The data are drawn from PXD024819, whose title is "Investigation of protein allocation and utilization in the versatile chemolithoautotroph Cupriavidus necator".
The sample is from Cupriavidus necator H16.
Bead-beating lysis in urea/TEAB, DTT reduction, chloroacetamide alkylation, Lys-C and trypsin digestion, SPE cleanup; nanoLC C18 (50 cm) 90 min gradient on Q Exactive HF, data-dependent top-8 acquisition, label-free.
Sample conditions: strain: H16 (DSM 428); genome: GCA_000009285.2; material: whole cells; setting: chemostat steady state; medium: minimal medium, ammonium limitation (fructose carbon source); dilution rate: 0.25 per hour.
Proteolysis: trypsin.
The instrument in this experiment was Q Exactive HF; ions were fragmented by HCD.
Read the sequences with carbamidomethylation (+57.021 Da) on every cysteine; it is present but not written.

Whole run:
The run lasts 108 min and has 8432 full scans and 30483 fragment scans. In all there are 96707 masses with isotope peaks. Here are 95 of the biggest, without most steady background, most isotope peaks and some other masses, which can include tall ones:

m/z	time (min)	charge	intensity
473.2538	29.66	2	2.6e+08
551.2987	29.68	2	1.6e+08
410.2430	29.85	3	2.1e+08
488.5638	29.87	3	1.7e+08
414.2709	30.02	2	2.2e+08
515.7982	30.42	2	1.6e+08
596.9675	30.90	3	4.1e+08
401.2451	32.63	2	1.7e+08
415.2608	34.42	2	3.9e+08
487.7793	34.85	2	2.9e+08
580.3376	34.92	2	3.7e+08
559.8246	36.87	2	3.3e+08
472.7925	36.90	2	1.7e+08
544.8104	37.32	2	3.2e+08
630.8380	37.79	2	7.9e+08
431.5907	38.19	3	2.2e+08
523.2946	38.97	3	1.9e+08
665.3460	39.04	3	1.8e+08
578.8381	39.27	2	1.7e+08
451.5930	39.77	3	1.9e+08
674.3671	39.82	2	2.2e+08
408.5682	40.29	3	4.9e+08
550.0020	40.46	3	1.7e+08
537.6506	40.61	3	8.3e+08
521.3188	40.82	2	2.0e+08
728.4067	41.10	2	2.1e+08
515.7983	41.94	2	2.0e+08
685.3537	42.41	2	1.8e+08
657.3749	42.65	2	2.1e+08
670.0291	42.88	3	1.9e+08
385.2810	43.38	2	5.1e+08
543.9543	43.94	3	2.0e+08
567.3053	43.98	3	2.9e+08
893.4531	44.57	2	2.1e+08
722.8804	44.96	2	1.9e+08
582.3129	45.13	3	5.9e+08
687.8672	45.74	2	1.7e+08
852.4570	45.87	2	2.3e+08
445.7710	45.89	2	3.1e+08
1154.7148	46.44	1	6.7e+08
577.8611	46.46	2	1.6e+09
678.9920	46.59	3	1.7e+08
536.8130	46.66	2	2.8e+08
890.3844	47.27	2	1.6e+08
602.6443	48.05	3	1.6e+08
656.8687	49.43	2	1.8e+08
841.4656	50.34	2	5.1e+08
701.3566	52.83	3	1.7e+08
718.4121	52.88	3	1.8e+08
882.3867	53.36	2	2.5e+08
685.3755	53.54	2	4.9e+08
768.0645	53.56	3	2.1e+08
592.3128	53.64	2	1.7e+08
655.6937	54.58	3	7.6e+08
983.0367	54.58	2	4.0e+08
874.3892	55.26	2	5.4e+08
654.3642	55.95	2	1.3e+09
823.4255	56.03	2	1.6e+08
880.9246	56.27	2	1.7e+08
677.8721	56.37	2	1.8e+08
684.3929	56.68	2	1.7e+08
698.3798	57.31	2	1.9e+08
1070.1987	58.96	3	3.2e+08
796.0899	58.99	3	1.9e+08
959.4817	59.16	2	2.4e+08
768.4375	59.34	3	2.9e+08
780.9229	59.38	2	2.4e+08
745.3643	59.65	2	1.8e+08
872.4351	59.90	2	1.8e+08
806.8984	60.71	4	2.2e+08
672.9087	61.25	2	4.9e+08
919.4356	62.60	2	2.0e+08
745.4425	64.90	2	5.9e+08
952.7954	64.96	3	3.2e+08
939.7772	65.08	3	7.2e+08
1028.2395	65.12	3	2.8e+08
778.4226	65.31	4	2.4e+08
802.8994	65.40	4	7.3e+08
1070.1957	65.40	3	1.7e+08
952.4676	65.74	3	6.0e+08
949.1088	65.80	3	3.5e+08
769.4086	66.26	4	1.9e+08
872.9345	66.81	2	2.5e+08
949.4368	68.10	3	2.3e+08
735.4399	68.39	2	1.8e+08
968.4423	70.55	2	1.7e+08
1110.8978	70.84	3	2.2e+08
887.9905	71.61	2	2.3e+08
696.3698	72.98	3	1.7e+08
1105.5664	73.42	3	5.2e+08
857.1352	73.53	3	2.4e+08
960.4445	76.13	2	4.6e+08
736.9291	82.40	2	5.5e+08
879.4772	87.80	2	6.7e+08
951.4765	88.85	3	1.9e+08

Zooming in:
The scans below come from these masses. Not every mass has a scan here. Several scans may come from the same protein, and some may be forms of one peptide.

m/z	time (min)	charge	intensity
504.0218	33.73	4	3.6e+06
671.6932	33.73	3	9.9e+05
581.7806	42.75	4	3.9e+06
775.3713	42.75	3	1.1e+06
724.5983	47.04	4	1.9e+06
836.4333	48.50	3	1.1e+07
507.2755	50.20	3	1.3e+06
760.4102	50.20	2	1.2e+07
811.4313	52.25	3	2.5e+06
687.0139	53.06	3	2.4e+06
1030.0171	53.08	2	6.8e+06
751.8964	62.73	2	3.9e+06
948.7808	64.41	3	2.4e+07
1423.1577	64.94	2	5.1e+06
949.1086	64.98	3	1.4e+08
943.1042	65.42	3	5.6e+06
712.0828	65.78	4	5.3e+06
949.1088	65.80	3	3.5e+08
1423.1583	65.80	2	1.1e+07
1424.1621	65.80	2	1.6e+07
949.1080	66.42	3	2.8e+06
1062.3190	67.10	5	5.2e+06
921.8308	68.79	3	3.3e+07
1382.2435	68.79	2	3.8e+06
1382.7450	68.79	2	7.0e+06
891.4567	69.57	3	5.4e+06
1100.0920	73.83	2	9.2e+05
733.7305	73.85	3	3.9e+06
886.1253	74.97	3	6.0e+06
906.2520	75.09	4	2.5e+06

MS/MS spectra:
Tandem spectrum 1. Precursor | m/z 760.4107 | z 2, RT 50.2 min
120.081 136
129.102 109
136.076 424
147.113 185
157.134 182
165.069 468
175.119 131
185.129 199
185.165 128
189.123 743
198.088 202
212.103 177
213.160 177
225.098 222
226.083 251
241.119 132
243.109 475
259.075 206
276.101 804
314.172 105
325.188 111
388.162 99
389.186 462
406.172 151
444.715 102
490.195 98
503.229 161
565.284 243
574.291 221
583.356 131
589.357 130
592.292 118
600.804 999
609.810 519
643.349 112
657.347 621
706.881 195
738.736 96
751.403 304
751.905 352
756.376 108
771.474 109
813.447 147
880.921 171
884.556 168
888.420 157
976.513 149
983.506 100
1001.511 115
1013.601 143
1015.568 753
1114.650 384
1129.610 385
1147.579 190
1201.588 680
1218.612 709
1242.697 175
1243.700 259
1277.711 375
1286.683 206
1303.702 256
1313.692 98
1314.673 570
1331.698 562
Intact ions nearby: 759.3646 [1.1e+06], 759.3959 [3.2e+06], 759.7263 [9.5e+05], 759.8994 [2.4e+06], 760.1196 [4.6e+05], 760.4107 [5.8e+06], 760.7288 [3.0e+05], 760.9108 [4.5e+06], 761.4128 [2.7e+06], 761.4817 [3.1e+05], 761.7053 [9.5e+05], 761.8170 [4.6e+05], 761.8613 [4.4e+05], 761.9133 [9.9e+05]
Ion assignments:
136.076  imm. Y
157.134  int(AI-CO)
185.129  int(AI)
185.165  int(IV-CO)
189.123  y2
213.160  int(IV)
225.098  b2-H2O
226.083  b2-NH3
243.109  b2
314.172  int(IEA)
388.162  b3-H2O
406.172  b3
444.715  b7-NH3^2+
490.195  b4-NH3
565.284  b9-H2O^2+
574.291  b9^2+
600.804  b10-H2O^2+
609.810  b10^2+
657.347  b11-H2O^2+
706.881  b12-H2O^2+
751.403  parent-H2O^2+
751.905  parent-H2O^2+ M+1
771.474  y7
884.556  y8
888.420  b7-NH3
1001.511  b8-NH3
1013.601  y9
1114.650  y10
1147.579  b9
1201.588  b10-NH3
1218.612  b10
1277.711  y11
1303.702  a11
1313.692  b11-H2O
1314.673  b11-NH3
1331.698  b11
Best candidate: QNYTELRIEAIVA
Chance of being right: 99%
Source protein: Large ribosomal subunit protein bL21 (rplU, Q0K6P4)

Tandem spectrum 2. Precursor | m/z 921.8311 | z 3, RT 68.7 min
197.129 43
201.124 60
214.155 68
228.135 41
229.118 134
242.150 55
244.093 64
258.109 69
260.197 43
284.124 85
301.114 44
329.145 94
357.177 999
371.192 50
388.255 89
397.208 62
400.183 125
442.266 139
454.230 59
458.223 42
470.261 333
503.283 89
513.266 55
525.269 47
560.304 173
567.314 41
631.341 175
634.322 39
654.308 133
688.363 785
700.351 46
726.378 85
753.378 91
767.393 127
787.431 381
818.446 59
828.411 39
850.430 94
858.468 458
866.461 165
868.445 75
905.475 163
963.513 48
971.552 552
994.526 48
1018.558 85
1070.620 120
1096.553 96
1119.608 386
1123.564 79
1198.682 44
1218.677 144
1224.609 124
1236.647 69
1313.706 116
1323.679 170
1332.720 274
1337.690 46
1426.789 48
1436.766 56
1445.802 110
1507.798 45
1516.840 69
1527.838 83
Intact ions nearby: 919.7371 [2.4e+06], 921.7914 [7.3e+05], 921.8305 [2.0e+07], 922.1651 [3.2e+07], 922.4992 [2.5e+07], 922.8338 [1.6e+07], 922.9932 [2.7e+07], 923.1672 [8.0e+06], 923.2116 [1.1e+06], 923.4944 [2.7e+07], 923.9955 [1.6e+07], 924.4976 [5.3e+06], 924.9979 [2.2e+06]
Ion assignments:
201.124  a2
214.155  int(QI-CO)
228.135  int(QV)
229.118  b2
242.150  int(QI)
244.093  int(DQ)
258.109  int(EQ)
260.197  y2
284.124  int(PAD)
301.114  int(GDQ)
357.177  b3
371.192  int(EQI)
388.255  y3
397.208  int(IPAD)
442.266  a4
454.230  int(PADIG)
458.223  int(TLDQ)
470.261  b4
503.283  y4
525.269  int(PADIGA)
560.304  y5
567.314  b5
631.341  y6
688.363  y7
753.378  b7
787.431  y8
858.468  y9
866.461  b8
905.475  b9-H2O
971.552  y10
994.526  b10
1070.620  y11
1123.564  b11
1198.682  y12
1236.647  b12
1313.706  y13
1332.720  y26^2+
1337.690  b13
1426.789  y14
1527.838  y15
Best candidate: VEQIPADIGAEITLDQVLAVGAGDQIK
Chance of being right: 99%
Source protein: Large ribosomal subunit protein bL21 (rplU, Q0K6P4)

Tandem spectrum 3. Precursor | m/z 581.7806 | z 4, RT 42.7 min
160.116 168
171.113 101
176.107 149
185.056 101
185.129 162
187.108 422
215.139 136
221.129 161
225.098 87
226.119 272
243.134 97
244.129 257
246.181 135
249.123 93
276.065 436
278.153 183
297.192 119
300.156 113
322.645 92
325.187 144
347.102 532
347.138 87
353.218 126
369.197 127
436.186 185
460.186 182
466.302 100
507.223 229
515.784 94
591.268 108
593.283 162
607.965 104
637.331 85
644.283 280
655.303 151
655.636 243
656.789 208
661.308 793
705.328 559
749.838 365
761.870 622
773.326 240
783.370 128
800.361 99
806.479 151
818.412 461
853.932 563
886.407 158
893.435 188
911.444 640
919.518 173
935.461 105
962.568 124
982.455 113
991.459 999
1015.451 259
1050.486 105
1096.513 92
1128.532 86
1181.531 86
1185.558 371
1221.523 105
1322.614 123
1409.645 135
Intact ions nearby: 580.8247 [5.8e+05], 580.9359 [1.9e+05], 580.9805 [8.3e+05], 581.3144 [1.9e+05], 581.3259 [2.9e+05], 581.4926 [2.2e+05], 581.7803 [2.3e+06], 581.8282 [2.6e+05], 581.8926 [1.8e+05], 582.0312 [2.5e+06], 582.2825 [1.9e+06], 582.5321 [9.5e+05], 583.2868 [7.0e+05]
Ion assignments:
171.113  int(GI)
185.129  int(AL)
187.108  int(VS)
215.139  int(IE-CO)
225.098  int(SH)
226.119  b3-H2O
243.134  int(IE)
244.129  b3
276.065  int(CD)
300.156  int(DAL)
322.645  y5^2+
325.187  b4-H2O
347.102  int(CDA)
347.138  int(SVC)
436.186  y3
460.186  int(CDAL)
507.223  y4
593.283  y10^2+
607.965  y16^3+
644.283  y5
661.308  y17^3+
705.328  y12^2+
761.870  y13^2+
773.326  y6
818.412  y14^2+
853.932  y15^2+
886.407  y7
911.444  y16^2+
982.455  y17-H2O^2+
991.459  y17^2+
1015.451  y8
1128.532  y9
1185.558  y10
1322.614  y11
1409.645  y12
Best candidate: GVSVCDALLSHGIEIEHACEK
Chance of being right: 99%
Source protein: 2Fe-2S ferredoxin (fdx, Q0KCG6)

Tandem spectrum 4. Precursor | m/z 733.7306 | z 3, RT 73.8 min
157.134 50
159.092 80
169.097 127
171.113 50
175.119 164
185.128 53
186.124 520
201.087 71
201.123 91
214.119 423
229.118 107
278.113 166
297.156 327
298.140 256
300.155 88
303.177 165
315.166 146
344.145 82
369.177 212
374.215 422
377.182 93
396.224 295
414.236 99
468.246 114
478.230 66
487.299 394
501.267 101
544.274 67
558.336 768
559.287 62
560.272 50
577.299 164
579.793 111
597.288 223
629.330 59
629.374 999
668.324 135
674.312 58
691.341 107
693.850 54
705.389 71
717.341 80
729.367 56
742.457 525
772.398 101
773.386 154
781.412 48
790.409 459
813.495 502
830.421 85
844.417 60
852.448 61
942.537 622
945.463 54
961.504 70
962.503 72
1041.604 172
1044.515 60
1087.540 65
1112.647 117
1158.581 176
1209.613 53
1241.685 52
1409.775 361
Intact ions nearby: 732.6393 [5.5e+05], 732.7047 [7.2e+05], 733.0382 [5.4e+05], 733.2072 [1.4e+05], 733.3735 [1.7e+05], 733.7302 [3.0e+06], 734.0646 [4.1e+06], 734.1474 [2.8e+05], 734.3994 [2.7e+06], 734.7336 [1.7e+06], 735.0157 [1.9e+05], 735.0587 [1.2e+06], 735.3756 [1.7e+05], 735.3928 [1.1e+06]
Ion assignments:
157.134  int(AL-CO)
169.097  int(PA)
171.113  int(AV)
175.119  y1
185.128  int(AL)
186.124  a2
201.087  int(AE)
201.123  int(VT)
214.119  b2
229.118  int(VE)
278.113  int(YN)
297.156  b3-H2O
298.140  b3-NH3
300.155  int(EAV)
303.177  y2
315.166  b3
369.177  int(PAEA)
374.215  y3
377.182  int(VYN)
396.224  b4-H2O
414.236  b4
468.246  int(PAEAV)
478.230  int(TVYN)
487.299  y4
558.336  y5
559.287  b5-H2O
560.272  b5-NH3
577.299  b5
597.288  int(PAEAVE)
629.374  y6
674.312  b6-NH3
691.341  b6
705.389  y14^2+
742.457  y7
772.398  b7-H2O
773.386  b7-NH3
790.409  b7
813.495  y8
942.537  y9
1041.604  y10
1087.540  b10
1112.647  y11
1158.581  b11
1241.685  y12
1409.775  y14
Best candidate: NVTVYNVPAEAVEALAALAQR
Chance of being right: 99%
Source protein: YaeQ family protein (yaeQ, Q0K803)

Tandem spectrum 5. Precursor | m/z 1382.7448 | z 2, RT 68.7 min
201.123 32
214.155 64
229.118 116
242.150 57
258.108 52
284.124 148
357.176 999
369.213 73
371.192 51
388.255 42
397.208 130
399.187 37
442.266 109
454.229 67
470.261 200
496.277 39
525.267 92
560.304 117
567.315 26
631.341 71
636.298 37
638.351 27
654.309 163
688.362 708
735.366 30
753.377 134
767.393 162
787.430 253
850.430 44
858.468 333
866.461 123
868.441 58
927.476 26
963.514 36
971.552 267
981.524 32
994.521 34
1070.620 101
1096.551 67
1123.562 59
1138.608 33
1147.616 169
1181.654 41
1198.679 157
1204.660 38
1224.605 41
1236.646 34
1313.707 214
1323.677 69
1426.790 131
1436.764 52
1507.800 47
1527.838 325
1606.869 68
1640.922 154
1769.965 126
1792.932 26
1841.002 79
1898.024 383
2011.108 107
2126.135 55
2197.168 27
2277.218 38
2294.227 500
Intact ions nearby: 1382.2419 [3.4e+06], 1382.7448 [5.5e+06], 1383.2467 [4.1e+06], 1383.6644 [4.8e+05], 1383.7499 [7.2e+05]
Ion assignments:
201.123  a2
214.155  int(QI-CO)
229.118  b2
242.150  int(QI)
258.108  int(EQ)
284.124  int(PAD)
357.176  b3
371.192  int(EQI)
388.255  y3
397.208  int(IPAD)
442.266  a4
454.229  int(PADIG)
470.261  b4
525.267  int(PADIGA)
560.304  y5
567.315  b5
631.341  y6
638.351  b6
688.362  y7
735.366  b7-H2O
753.377  b7
787.430  y8
858.468  y9
866.461  b8
971.552  y10
994.521  b10
1070.620  y11
1123.562  b11
1138.608  y23-H2O^2+
1147.616  y23^2+
1181.654  y12-NH3
1198.679  y12
1236.646  b12
1313.707  y13
1426.790  y14
1527.838  y15
1640.922  y16
1769.965  y17
1792.932  b17
1841.002  y18
1898.024  y19
2011.108  y20
2126.135  y21
2197.168  y22
2294.227  y23
Best candidate: VEQIPADIGAEITLDQVLAVGAGDQIK isolated at M+1
Chance of being right: 99%
Source protein: Large ribosomal subunit protein bL21 (rplU, Q0K6P4)

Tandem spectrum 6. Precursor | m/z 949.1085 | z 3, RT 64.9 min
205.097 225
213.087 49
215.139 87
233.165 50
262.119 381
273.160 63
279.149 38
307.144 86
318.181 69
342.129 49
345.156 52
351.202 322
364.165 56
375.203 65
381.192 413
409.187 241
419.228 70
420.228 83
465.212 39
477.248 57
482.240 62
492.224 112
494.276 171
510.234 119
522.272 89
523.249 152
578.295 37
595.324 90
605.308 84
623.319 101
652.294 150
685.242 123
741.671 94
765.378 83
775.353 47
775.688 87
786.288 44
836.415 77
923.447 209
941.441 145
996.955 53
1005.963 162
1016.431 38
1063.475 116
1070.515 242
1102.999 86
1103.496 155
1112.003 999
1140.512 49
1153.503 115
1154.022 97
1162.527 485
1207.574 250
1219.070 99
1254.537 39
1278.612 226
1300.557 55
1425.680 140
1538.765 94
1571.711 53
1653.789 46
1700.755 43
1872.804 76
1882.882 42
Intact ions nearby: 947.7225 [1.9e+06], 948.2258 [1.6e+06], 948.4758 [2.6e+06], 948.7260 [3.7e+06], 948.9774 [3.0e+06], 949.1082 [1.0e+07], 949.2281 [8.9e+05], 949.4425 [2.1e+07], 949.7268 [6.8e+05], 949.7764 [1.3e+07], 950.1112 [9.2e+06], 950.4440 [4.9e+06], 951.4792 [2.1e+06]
Ion assignments:
205.097  b2
213.087  int(PD)
215.139  int(IT)
262.119  b3
318.181  int(GFI)
342.129  int(PDE)
351.202  y3
381.192  a4
409.187  b4
419.228  int(GFIT)
494.276  a5
522.272  b5
523.249  y5
595.324  a6
605.308  b6-H2O
623.319  b6
652.294  y6
765.378  y7
836.415  y8
923.447  y9
941.441  y18^2+
1005.963  y19^2+
1063.475  y20^2+
1070.515  y10
1102.999  y21-H2O^2+
1103.496  y21-NH3^2+
1112.003  y21^2+
1154.022  y22-NH3^2+
1162.527  y22^2+
1207.574  y11
1219.070  y23^2+
1278.612  y12
1425.680  y13
1538.765  y14
1653.789  y15
Best candidate: GFGFITPDEGGNDLFAHFSAIEGN[Deamidated]GFK
Chance of being right: 98%
Source protein: Cold shock-like protein CspA (H16_B2205, Q0JZ37)

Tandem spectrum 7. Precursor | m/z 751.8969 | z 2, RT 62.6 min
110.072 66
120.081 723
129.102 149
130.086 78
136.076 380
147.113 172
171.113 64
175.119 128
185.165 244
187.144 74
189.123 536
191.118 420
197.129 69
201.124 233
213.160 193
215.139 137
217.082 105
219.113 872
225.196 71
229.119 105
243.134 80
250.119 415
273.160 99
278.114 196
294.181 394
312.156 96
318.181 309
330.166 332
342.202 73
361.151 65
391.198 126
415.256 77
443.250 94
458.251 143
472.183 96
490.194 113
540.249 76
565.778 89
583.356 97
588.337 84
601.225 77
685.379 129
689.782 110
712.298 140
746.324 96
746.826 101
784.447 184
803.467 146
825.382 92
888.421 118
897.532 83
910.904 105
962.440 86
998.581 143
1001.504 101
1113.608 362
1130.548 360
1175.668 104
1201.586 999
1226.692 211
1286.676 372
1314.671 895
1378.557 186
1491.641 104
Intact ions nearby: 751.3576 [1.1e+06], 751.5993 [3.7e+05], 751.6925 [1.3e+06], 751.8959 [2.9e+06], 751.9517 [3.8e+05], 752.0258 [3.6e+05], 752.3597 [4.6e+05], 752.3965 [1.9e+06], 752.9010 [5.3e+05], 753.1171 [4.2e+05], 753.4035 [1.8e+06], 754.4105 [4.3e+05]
Compared with scan 1, the neutral mass is about 17.03 Da lighter. Shared peaks include that scan's y2. Shifted by that mass, divided by the ion's charge: scan 1's b9 to 1130.548, b9^2+ to 565.778, b10 to 1201.586, b11 to 1314.671.
Ion assignments:
136.076  imm. Y
171.113  y2-H2O
189.123  y2
361.151  a3
472.183  b4-H2O
490.194  b4
565.778  b9^2+
601.225  b5-H2O
888.421  b7
1001.504  b8
1130.548  b9
1201.586  b10
1286.676  a11
1314.671  b11
Best candidate: [Gln->pyro-Glu]-QNYTELRIEAIVA
Chance of being right: 99%
Source protein: Large ribosomal subunit protein bL21 (rplU, Q0K6P4)
Further peaks fit a co-eluting peptide: FAVLTDILGDEDHLGDMDFK (3+), giving y1 147.113, b2 219.113, y2 294.181, b3 318.181, y4 540.249, y6 712.298, y7 825.382, y8 962.440, y12 1378.557, y13 1491.641

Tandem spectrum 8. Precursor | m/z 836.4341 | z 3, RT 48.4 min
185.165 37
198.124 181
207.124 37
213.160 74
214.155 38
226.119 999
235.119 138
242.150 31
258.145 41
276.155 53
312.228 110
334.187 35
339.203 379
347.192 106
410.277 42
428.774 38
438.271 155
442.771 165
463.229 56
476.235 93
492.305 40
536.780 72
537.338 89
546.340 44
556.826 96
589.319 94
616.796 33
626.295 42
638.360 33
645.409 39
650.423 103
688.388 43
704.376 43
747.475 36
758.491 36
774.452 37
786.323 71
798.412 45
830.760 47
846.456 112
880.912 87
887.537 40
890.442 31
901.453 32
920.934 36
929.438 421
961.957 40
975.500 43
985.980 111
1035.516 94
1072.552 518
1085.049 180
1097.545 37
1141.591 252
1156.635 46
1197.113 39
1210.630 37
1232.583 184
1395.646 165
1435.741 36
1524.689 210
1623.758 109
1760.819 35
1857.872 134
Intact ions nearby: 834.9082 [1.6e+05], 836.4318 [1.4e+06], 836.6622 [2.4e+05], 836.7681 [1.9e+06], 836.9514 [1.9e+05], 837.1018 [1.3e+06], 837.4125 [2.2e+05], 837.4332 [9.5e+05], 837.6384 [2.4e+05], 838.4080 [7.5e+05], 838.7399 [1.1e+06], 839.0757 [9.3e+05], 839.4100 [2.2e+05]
Ion assignments:
185.165  int(IV-CO)
198.124  a2
207.124  int(PH-CO)
213.160  int(IV)
214.155  int(QI-CO)
226.119  b2
235.119  int(PH)
242.150  int(QI)
258.145  y2-H2O
276.155  y2
312.228  int(IVV)
334.187  int(PHV)
339.203  b3
347.192  y3
410.277  a4
438.271  b4
442.771  b8^2+
463.229  int(PHVE)
476.235  y4
492.305  b9^2+
536.780  y10^2+
537.338  b5
556.826  b10^2+
589.319  y5
616.796  y11^2+
626.295  int(PHVEY)
638.360  b11^2+
650.423  b6
688.388  y6
747.475  b7
786.323  int(PHVEYC)
830.760  parent-NH3^3+
846.456  y8
880.912  y15^2+
901.453  b16-H2O^2+
929.438  y16^2+
975.500  y9
985.980  y17^2+
1035.516  y18^2+
1072.552  y10
1085.049  y19^2+
1141.591  y20^2+
1197.113  y21-NH3^2+
1232.583  y11
1395.646  y12
1435.741  b12
1524.689  y13
1623.758  y14
1760.819  y15
1857.872  y16
Best candidate: PQIVVLPHVEYCPEGTVIEAEK
Chance of being right: 99%
Source protein: 2Fe-2S ferredoxin (fdx, Q0KCG6)

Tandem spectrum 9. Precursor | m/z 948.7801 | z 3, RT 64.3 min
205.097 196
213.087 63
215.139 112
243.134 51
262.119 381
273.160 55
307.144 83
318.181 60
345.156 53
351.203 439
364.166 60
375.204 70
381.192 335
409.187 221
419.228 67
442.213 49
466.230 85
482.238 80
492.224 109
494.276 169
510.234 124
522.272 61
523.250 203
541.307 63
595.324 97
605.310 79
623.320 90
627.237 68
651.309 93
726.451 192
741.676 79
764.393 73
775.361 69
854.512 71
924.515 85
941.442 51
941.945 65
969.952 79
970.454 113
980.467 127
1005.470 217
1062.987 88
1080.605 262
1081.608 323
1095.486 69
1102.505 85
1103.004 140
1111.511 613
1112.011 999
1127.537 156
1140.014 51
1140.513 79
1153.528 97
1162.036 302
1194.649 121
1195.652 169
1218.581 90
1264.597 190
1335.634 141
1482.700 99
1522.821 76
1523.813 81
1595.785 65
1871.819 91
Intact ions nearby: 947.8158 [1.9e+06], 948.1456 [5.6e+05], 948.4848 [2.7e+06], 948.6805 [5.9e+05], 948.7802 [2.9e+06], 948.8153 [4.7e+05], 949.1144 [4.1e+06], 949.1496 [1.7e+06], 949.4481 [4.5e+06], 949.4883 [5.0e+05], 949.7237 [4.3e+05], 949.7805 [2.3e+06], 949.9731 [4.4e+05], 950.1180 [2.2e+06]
Compared with scan 6, this peptide measures about 0.99 Da lighter. The peaks in common include that scan's b2, b3, b4, b5, b6 and y3. Shifted by that mass, divided by the ion's charge: scan 6's y6 to 651.309, y7 to 764.393, y20^2+ to 1062.987, y21^2+ to 1111.511, y23^2+ to 1218.581.
Ion assignments:
205.097  b2
262.119  b3
318.181  int(GFI)
351.203  y3
381.192  a4
409.187  b4
419.228  int(GFIT)
494.276  a5
522.272  b5
595.324  a6
605.310  b6-H2O
623.320  b6
651.309  y6
764.393  y7
1062.987  y20^2+
1102.505  y21-H2O^2+
1103.004  y21-NH3^2+
1111.511  y21^2+
1112.011  y21^2+ M+1
1153.528  b22-NH3^2+
1162.036  b22^2+
1218.581  y23^2+
Best candidate: GFGFITPDEGGNDLFAHFSAIEGNGFK
Chance of being right: 90%
Source protein: Cold shock-like protein CspA (H16_B2205, Q0JZ37)

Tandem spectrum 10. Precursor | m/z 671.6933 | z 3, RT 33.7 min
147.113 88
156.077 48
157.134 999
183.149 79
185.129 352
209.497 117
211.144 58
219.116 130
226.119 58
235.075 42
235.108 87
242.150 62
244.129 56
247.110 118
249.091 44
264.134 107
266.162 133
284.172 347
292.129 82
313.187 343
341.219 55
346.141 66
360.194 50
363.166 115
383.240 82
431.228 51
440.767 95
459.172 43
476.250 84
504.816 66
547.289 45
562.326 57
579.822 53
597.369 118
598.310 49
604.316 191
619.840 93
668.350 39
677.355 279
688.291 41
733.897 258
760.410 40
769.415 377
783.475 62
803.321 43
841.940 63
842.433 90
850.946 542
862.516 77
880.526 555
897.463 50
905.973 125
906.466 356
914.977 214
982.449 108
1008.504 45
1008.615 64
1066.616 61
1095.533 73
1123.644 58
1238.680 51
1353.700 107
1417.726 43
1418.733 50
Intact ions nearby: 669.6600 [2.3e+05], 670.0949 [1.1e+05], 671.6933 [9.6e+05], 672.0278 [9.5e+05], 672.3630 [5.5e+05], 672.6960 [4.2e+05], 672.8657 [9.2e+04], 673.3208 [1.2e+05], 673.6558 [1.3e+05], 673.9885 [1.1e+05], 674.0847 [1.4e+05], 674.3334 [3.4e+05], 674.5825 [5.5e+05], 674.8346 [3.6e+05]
Ion assignments:
147.113  y1
157.134  a2
185.129  b2
235.108  int(YA)
242.150  int(IQ)
244.129  int(DK)
264.134  int(QY-CO)
266.162  y2-H2O
284.172  y2
292.129  int(QY)
313.187  b3
363.166  int(QYA)
383.240  y3
440.767  y8^2+
476.250  b4
504.816  y9^2+
547.289  b5
562.326  y10^2+
597.369  y5
668.350  y12-NH3^2+
760.410  y14-NH3^2+
783.475  y7
841.940  y15-NH3^2+
862.516  y8-H2O
880.526  y8
905.973  y16-NH3^2+
1008.615  y9
1123.644  y10
Best candidate: AIQYAIDNDKPSVTLVHK isolated at M+1
Chance of being right: 90%
Source protein: Isocitrate dehydrogenase [NADP] (icd1, Q0K790)

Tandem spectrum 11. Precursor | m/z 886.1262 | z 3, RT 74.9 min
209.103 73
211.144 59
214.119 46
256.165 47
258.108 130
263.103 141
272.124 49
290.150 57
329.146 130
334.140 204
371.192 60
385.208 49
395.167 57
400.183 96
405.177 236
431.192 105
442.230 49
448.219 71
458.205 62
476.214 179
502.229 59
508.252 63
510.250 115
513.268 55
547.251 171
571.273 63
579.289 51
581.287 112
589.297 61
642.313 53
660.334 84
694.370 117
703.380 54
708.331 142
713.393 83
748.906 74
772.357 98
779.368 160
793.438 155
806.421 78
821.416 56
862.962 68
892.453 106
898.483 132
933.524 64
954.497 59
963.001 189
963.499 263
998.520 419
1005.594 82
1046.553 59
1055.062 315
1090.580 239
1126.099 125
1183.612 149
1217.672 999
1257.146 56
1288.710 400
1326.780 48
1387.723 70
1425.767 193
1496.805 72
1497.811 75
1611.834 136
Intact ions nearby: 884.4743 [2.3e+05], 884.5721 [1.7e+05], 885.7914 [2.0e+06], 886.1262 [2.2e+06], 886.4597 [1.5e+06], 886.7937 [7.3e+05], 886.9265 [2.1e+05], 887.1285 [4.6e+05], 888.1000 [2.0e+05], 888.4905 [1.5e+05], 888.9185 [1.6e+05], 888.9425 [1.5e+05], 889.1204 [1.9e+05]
Ion assignments:
209.103  int(AH)
256.165  int(AAL)
258.108  int(DAA)
263.103  int(FD)
272.124  int(AEA)
290.150  b3
334.140  int(AFD)
371.192  int(DAAL)
385.208  int(ALAE)
395.167  int(DAHA)
405.177  b4
448.219  a5
458.205  b5-H2O
476.214  b5
510.250  y4
547.251  b6
581.287  y5
660.334  b7
694.370  y6
713.393  y13^2+
748.906  y14^2+
793.438  y7
806.421  y15^2+
862.962  y16^2+
898.483  y17^2+
954.497  y18-NH3^2+
963.001  y18^2+
963.499  y18^2+ M+1
998.520  y19^2+
1005.594  y9
1046.553  y20-NH3^2+
1055.062  y20^2+
1090.580  y21^2+
1126.099  y22^2+
1183.612  y23^2+
1217.672  y11
1257.146  y24^2+
1288.710  y12
1425.767  y13
1496.805  y14
1497.811  y14 M+1
1611.834  y15
Best candidate: AAFDAALAEAIDAHAPDLVVLAGFMR isolated at M+1
Chance of being right: 99%
Source protein: Phosphoribosylglycinamide formyltransferase (purN, A0AAE5ZIL6)

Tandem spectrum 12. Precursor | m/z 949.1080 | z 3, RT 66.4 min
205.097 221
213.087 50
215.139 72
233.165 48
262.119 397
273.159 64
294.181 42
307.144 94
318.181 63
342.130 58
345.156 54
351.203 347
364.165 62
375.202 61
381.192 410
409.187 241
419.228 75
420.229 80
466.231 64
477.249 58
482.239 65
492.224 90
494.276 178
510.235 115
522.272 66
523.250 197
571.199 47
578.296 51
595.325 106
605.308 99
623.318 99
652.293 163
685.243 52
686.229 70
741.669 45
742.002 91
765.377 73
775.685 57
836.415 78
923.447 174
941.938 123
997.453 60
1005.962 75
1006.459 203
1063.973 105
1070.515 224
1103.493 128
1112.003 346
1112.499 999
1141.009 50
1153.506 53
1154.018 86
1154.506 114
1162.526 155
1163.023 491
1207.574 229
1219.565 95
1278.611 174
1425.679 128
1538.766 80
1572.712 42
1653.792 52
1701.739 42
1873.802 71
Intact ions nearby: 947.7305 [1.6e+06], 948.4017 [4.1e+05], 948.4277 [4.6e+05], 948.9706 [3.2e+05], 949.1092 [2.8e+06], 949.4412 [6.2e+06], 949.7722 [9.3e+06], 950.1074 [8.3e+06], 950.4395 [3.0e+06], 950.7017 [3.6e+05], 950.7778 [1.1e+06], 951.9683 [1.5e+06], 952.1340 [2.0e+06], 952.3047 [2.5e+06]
The same precursor as scan 6, but 2 min later. Shared peaks include that scan's y11, y12, y13, y14, y15, y19^2+, y21^2+ and y22^2+.
Ion assignments:
205.097  b2
213.087  int(PD)
215.139  int(IT)
262.119  b3
294.181  y2
318.181  int(GFI)
342.130  int(PDE)
351.203  y3
381.192  a4
409.187  b4
419.228  int(GFIT)
466.231  y4
494.276  a5
522.272  b5
523.250  y5
595.325  a6
605.308  b6-H2O
623.318  b6
652.293  y6
765.377  y7
836.415  y8
923.447  y9
997.453  y19-NH3^2+
1005.962  y19^2+
1070.515  y10
1103.493  y21-NH3^2+
1112.003  y21^2+
1154.018  y22-NH3^2+
1162.526  y22^2+
1207.574  y11
1278.611  y12
1425.679  y13
1538.766  y14
1653.792  y15
Best candidate: GFGFITPDEGGNDLFAHFSAIEGN[Deamidated]GFK
Chance of being right: 99%
Source protein: Cold shock-like protein CspA (H16_B2205, Q0JZ37)

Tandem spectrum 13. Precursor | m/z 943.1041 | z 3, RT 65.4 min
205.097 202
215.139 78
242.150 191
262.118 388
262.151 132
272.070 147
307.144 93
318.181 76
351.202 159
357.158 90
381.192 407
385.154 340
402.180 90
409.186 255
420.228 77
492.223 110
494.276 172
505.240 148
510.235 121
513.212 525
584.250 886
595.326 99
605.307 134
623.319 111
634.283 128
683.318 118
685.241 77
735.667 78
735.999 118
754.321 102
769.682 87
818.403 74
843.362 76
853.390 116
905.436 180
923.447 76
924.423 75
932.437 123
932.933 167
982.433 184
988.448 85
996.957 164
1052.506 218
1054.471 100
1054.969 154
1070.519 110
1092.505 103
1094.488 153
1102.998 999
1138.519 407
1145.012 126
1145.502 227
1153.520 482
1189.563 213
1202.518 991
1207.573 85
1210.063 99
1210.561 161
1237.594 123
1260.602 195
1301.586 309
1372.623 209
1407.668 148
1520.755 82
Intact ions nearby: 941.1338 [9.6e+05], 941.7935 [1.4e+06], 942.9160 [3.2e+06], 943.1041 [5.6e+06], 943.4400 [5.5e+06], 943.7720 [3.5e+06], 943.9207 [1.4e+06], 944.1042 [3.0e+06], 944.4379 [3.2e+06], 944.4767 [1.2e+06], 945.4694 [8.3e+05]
Relative to scan 9, this peptide measures about 17.03 Da lighter. The peaks in common include scan 9's b2, b3, b4, b6 and y3. Shifted by that mass, divided by the ion's charge: scan 9's y6 to 634.283, y20^2+ to 1054.471, y21^2+ to 1102.998, y23^2+ to 1210.063.
Ion assignments:
205.097  b2
262.118  b3
318.181  int(GFI)
351.202  y3
381.192  a4
409.186  b4
505.240  y5
595.326  a6
605.307  b6-H2O
623.319  b6
634.283  y6
818.403  y8
905.436  y9
932.437  y18^2+
932.933  y18^2+ M+1
988.448  y19-NH3^2+
996.957  y19^2+
1052.506  y10
1054.471  y20^2+
1054.969  y20^2+ M+1
1094.488  y21-NH3^2+
1102.998  y21^2+
1145.012  y22-NH3^2+
1153.520  y22^2+
1189.563  y11
1210.063  y23^2+
1210.561  y23^2+ M+1
1260.602  y12
1407.668  y13
1520.755  y14
Best candidate: GFGFITPDEGGNDLFAHFSAIEGN[Ammonia-loss]GFK
Chance of being right: 75%
Other possibilities: none of these 25%
Source protein: Cold shock-like protein CspA (H16_B2205, Q0JZ37), if the peptide is right

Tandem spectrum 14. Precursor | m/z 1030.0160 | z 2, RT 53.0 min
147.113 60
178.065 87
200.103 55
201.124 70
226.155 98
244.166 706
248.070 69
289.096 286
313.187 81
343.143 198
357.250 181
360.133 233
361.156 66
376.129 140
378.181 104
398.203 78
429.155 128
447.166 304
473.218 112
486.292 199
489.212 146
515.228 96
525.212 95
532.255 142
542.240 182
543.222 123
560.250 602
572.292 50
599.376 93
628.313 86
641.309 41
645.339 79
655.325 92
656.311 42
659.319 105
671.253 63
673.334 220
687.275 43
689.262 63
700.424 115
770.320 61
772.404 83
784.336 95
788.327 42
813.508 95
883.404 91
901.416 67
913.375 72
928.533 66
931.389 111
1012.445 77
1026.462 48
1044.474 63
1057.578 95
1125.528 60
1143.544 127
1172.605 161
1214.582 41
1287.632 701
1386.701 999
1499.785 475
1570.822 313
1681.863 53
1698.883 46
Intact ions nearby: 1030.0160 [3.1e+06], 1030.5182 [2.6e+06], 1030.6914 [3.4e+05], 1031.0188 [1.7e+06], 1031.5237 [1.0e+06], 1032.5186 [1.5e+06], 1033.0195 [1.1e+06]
Ion assignments:
147.113  y1
200.103  int(QA)
201.124  b2
226.155  y2-H2O
244.166  y2
248.070  int(SC)
289.096  int(CQ)
313.187  int(QAI)
343.143  b3-H2O
357.250  y3
360.133  int(CQA)
361.156  b3
376.129  int(SCQ)
447.166  int(SCQA)
473.218  int(CQAI)
486.292  y4
489.212  b4
532.255  a5
542.240  b5-H2O
543.222  b5-NH3
560.250  b5
599.376  y5
645.339  a6
655.325  b6-H2O
656.311  b6-NH3
673.334  b6
700.424  y6
772.404  b7
813.508  y7
928.533  y8
1057.578  y9
1172.605  y10
1287.632  y11
1386.701  y12
1499.785  y13
1570.822  y14
1681.863  y15-NH3
1698.883  y15
Best candidate: LSCQAIVDDEDLTIEIPK
Chance of being right: 99%
Source protein: 2Fe-2S ferredoxin (fdx, Q0KCG6)

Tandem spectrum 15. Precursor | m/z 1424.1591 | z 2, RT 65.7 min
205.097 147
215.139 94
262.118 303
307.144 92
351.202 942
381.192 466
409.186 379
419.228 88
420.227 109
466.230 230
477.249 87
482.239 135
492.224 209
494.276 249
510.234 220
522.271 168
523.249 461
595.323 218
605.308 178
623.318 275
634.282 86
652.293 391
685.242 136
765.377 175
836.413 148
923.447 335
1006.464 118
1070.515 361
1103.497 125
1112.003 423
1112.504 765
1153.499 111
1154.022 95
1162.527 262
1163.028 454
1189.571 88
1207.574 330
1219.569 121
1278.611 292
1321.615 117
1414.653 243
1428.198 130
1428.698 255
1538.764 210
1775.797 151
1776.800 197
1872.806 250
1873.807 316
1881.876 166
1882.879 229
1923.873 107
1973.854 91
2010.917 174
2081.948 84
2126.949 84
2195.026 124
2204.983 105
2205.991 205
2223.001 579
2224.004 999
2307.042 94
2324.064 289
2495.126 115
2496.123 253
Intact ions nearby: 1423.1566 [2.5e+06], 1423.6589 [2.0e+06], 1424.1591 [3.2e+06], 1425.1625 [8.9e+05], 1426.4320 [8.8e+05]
Ion assignments:
205.097  b2
215.139  int(IT)
262.118  b3
351.202  y3
381.192  a4
409.186  b4
419.228  int(GFIT)
466.230  y4
494.276  a5
522.271  b5
523.249  y5
595.323  a6
605.308  b6-H2O
623.318  b6
634.282  y6-H2O
652.293  y6
765.377  y7
836.413  y8
923.447  y9
1070.515  y10
1103.497  y21-NH3^2+
1112.003  y21^2+
1112.504  y21^2+ M+1
1154.022  y22-NH3^2+
1162.527  y22^2+
1163.028  y22^2+ M+1
1189.571  y11-H2O
1207.574  y11
1278.611  y12
1414.653  parent-NH3^2+
1538.764  y14
1775.797  b17
1776.800  b17 M+1
1881.876  y18
1882.879  y18 M+1
2010.917  y19
2204.983  y21-H2O
2205.991  y21-H2O M+1
2223.001  y21
2224.004  y21 M+1
2324.064  y22
2495.126  b24
2496.123  b24 M+1
Best candidate: GFGFITPDEGGNDLFAHFSAIEGN[Deamidated]GFK isolated at M+2
Chance of being right: 70%
Other possibilities: none of these 30%
Source protein: Cold shock-like protein CspA (H16_B2205, Q0JZ37), if the peptide is right

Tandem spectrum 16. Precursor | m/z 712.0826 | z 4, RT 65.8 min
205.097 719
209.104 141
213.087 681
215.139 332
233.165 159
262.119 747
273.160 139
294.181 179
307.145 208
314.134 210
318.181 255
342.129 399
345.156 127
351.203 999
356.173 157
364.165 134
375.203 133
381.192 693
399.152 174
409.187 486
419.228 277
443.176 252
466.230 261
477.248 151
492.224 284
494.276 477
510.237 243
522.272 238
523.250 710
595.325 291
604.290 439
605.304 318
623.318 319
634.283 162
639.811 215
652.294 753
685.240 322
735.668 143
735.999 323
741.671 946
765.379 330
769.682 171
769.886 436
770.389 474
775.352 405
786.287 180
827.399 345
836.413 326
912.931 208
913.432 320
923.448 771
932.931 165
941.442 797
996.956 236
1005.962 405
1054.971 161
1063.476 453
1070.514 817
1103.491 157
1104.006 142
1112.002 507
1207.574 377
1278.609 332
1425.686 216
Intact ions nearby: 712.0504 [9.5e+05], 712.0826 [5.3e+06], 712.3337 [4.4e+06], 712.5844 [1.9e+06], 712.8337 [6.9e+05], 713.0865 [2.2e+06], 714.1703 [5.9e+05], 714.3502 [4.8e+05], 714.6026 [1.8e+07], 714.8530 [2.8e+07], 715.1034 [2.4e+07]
Same neutral mass as scan 12, in a different charge state. Recurring here: that scan's y8, y9, y10, y11, y12, y13, y19^2+ and y21^2+.
Ion assignments:
205.097  b2
209.104  int(AH)
213.087  int(PD)
215.139  int(IT)
262.119  b3
294.181  y2
314.134  int(TPD)
318.181  int(GFI)
342.129  int(PDE)
351.203  y3
356.173  int(FAH)
381.192  a4
399.152  int(PDEG)
409.187  b4
419.228  int(GFIT)
443.176  int(TPDE)
466.230  y4
494.276  a5
522.272  b5
523.250  y5
595.325  a6
604.290  y11^2+
605.304  b6-H2O
623.318  b6
634.283  y6-H2O
639.811  y12^2+
652.294  y6
741.671  y21^3+
765.379  y7
769.886  y14^2+
770.389  y14^2+ M+1
775.352  y22^3+
827.399  y15^2+
836.413  y8
912.931  y17^2+
913.432  y17^2+ M+1
923.448  y9
932.931  y18-NH3^2+
941.442  y18^2+
1005.962  y19^2+
1054.971  y20-NH3^2+
1063.476  y20^2+
1070.514  y10
1103.491  y21-NH3^2+
1112.002  y21^2+
1207.574  y11
1278.609  y12
1425.686  y13
Best candidate: GFGFITPDEGGNDLFAHFSAIEGN[Deamidated]GFK
Chance of being right: 99%
Source protein: Cold shock-like protein CspA (H16_B2205, Q0JZ37)

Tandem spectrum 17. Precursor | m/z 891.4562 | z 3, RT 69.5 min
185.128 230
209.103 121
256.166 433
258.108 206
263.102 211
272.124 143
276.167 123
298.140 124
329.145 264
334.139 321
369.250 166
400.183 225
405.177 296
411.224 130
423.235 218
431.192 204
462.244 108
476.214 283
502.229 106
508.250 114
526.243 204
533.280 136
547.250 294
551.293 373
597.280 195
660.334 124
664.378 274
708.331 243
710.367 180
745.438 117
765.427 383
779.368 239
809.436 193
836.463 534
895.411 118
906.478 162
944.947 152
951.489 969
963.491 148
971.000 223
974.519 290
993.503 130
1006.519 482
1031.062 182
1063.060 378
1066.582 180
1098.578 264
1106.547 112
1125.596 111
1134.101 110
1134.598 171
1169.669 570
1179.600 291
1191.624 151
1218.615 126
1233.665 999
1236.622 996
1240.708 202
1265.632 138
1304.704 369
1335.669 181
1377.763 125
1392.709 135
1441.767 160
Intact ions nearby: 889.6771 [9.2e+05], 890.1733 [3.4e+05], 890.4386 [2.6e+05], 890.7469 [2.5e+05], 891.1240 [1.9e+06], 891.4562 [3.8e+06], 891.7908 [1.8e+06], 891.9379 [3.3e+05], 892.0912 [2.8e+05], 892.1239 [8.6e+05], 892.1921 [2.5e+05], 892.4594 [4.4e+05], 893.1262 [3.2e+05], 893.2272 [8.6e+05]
Ion assignments:
256.166  int(AAL)
258.108  int(DAA)
272.124  int(AEA)
334.139  int(AFD)
405.177  b4
462.244  y4-CH4SO
476.214  b5
526.243  y4
533.280  y5-CH4SO
547.250  b6
597.280  y5
660.334  b7
710.367  y6
745.438  y7-CH4SO
809.436  y7
906.478  y17^2+
971.000  y18^2+
974.519  y19-CH4SO^2+
1006.519  y19^2+
1031.062  y20-CH4SO^2+
1063.060  y20^2+
1066.582  y21-CH4SO^2+
1098.578  y21^2+
1134.101  y22^2+
1134.598  y22^2+ M+1
1169.669  y11-CH4SO
1233.665  y11
1240.708  y12-CH4SO
1304.704  y12
1377.763  y13-CH4SO
1441.767  y13
Best candidate: AAFDAALAEAIDAHAPDLVVLAGFM[Oxidation]R isolated at M+1
Chance of being right: 99%
Source protein: Phosphoribosylglycinamide formyltransferase (purN, A0AAE5ZIL6)

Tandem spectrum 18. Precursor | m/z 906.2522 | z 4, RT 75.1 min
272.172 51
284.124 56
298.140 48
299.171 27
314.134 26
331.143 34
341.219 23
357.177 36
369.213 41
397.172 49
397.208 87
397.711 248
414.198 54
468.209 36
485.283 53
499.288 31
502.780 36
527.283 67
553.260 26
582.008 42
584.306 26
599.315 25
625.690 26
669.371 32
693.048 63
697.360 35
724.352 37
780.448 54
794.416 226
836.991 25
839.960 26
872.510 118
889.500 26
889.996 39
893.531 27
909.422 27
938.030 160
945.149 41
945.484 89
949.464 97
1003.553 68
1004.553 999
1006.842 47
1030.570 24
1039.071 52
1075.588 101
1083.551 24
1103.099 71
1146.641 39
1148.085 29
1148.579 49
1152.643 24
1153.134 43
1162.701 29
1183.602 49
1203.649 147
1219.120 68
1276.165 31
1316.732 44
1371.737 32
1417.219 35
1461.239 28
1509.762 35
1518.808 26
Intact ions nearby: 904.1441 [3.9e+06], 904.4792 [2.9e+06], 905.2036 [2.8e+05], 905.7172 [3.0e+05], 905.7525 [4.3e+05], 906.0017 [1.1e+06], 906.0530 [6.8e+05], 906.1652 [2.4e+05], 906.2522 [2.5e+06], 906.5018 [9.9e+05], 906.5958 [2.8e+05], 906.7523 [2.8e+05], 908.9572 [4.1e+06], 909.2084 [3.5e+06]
Ion assignments:
272.172  y2
284.124  int(PDA)
299.171  int(QGI)
331.143  int(MAQ)
341.219  int(QVL)
357.177  b3
397.172  b4-NH3
397.711  y8^2+
414.198  b4
485.283  y5
499.288  a5
502.780  y10^2+
527.283  b5
584.306  b6
697.360  y7
794.416  y8
836.991  b17^2+
872.510  b18^2+
938.030  b19^2+
1003.553  b20^2+
1004.553  y10
1039.071  b21^2+
1075.588  y11
1103.099  b22^2+
1152.643  b23^2+
1153.134  b23^2+ M+1
1162.701  b11
1203.649  y13
1316.732  y14
Best candidate: LDQGIGPVLLRPGAITAAMMAQVLGAAPLPPDAAAPR isolated at M+2
Chance of being right: 99%
Source protein: Threonylcarbamoyl-AMP synthase (E6A55_02890, A0AAE5ZCV2)

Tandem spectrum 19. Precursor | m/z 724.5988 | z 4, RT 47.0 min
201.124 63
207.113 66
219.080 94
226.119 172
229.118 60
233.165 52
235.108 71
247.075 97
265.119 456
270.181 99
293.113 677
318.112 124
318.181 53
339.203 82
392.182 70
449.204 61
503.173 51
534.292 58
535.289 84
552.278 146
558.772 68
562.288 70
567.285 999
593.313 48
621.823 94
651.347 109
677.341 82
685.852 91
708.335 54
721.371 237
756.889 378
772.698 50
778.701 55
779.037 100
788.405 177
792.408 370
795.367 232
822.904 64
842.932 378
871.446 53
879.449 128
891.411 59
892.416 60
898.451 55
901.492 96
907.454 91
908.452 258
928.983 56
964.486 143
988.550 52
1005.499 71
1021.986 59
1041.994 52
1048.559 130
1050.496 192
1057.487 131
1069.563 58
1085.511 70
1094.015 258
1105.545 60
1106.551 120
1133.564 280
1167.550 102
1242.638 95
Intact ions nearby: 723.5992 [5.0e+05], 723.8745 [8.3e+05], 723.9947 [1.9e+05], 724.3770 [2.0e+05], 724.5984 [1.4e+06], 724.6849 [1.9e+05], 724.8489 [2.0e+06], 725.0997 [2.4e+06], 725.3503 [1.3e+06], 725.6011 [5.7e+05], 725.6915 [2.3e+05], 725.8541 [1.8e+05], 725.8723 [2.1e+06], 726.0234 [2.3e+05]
Ion assignments:
201.124  int(EV-CO)
207.113  int(FS-CO)
229.118  int(EV)
235.108  int(FS)
265.119  a2
270.181  int(VGL)
293.113  b2
318.181  int(GLF)
392.182  b3
449.204  b4
534.292  a5
552.278  y4
562.288  b5
593.313  y9^2+
621.823  y10^2+
651.347  y5
677.341  y11-NH3^2+
685.852  y11^2+
721.371  y12^2+
756.889  y13^2+
778.701  y21^3+
779.037  y21^3+ M+1
788.405  y6
792.408  y14^2+
842.932  y15^2+
898.451  y16-H2O^2+
901.492  y7
907.454  y16^2+
1021.986  y18^2+
1041.994  y19-NH3^2+
1048.559  y8
1050.496  y19^2+
1085.511  y20-NH3^2+
1094.015  y20^2+
1167.550  y21^2+
1242.638  y10
Best candidate: YEVGLFSGDNETAAAQGHFIHVYVDR
Chance of being right: 99%
Source protein: Acyl-CoA thioesterase (H16_A1384, Q0KBV1)

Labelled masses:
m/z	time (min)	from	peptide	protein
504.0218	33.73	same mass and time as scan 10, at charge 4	AIQYAIDNDKPSVTLVHK isolated at M+1	icd1
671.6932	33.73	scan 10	AIQYAIDNDKPSVTLVHK isolated at M+1	icd1
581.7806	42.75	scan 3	GVSVCDALLSHGIEIEHACEK	fdx
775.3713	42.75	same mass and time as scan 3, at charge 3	GVSVCDALLSHGIEIEHACEK	fdx
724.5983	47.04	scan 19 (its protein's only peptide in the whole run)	YEVGLFSGDNETAAAQGHFIHVYVDR	Acyl-CoA thioesterase (Q0KBV1) (rests on one peptide)
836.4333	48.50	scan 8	PQIVVLPHVEYCPEGTVIEAEK	fdx
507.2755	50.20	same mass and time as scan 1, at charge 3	QNYTELRIEAIVA	rplU
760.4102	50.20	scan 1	QNYTELRIEAIVA	rplU
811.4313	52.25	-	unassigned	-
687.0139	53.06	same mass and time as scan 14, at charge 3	LSCQAIVDDEDLTIEIPK	fdx
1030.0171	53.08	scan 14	LSCQAIVDDEDLTIEIPK	fdx
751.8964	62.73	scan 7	[Gln->pyro-Glu]-QNYTELRIEAIVA	rplU
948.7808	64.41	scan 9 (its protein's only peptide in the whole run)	GFGFITPDEGGNDLFAHFSAIEGNGFK	Cold shock-like protein CspA (Q0JZ37) (rests on one peptide)
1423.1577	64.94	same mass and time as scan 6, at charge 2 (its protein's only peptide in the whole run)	GFGFITPDEGGNDLFAHFSAIEGN[Deamidated]GFK	Cold shock-like protein CspA (Q0JZ37) (rests on one peptide)
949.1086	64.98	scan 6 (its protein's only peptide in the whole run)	GFGFITPDEGGNDLFAHFSAIEGN[Deamidated]GFK	Cold shock-like protein CspA (Q0JZ37) (rests on one peptide)
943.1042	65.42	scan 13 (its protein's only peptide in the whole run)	GFGFITPDEGGNDLFAHFSAIEGN[Ammonia-loss]GFK (uncertain)	Cold shock-like protein CspA (Q0JZ37), if the peptide is right (rests on one peptide)
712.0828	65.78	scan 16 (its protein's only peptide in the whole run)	GFGFITPDEGGNDLFAHFSAIEGN[Deamidated]GFK	Cold shock-like protein CspA (Q0JZ37) (rests on one peptide)
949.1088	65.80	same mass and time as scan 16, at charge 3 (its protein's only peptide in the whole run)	GFGFITPDEGGNDLFAHFSAIEGN[Deamidated]GFK	Cold shock-like protein CspA (Q0JZ37) (rests on one peptide)
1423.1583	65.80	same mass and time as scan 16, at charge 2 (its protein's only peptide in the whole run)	GFGFITPDEGGNDLFAHFSAIEGN[Deamidated]GFK	Cold shock-like protein CspA (Q0JZ37) (rests on one peptide)
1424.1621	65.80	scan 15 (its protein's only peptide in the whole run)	GFGFITPDEGGNDLFAHFSAIEGN[Deamidated]GFK isolated at M+2 (uncertain)	Cold shock-like protein CspA (Q0JZ37), if the peptide is right (rests on one peptide)
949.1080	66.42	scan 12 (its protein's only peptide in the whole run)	GFGFITPDEGGNDLFAHFSAIEGN[Deamidated]GFK	Cold shock-like protein CspA (Q0JZ37) (rests on one peptide)
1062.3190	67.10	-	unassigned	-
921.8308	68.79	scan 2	VEQIPADIGAEITLDQVLAVGAGDQIK	rplU
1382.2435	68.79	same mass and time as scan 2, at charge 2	VEQIPADIGAEITLDQVLAVGAGDQIK	rplU
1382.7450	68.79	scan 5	VEQIPADIGAEITLDQVLAVGAGDQIK isolated at M+1	rplU
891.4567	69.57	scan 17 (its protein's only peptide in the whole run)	AAFDAALAEAIDAHAPDLVVLAGFM[Oxidation]R isolated at M+1	purN (rests on one peptide)
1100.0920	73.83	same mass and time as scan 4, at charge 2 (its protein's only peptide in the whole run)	NVTVYNVPAEAVEALAALAQR	yaeQ (rests on one peptide)
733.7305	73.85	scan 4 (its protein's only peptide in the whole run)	NVTVYNVPAEAVEALAALAQR	yaeQ (rests on one peptide)
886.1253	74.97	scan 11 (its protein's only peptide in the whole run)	AAFDAALAEAIDAHAPDLVVLAGFMR isolated at M+1	purN (rests on one peptide)
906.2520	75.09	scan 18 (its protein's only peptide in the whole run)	LDQGIGPVLLRPGAITAAMMAQVLGAAPLPPDAAAPR isolated at M+2	Threonylcarbamoyl-AMP synthase (A0AAE5ZCV2) (rests on one peptide)

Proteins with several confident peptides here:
- Scans 1, 2, 5 and 7: 2 peptides of Large ribosomal subunit protein bL21 (rplU, Q0K6P4). These scans cover residues 22-48 and 91-103 of its 103 residues.
- Scans 3, 8 and 14: 3 peptides of 2Fe-2S ferredoxin (fdx, Q0KCG6). These scans cover residues 2-44 and 85-102 of its 112 residues.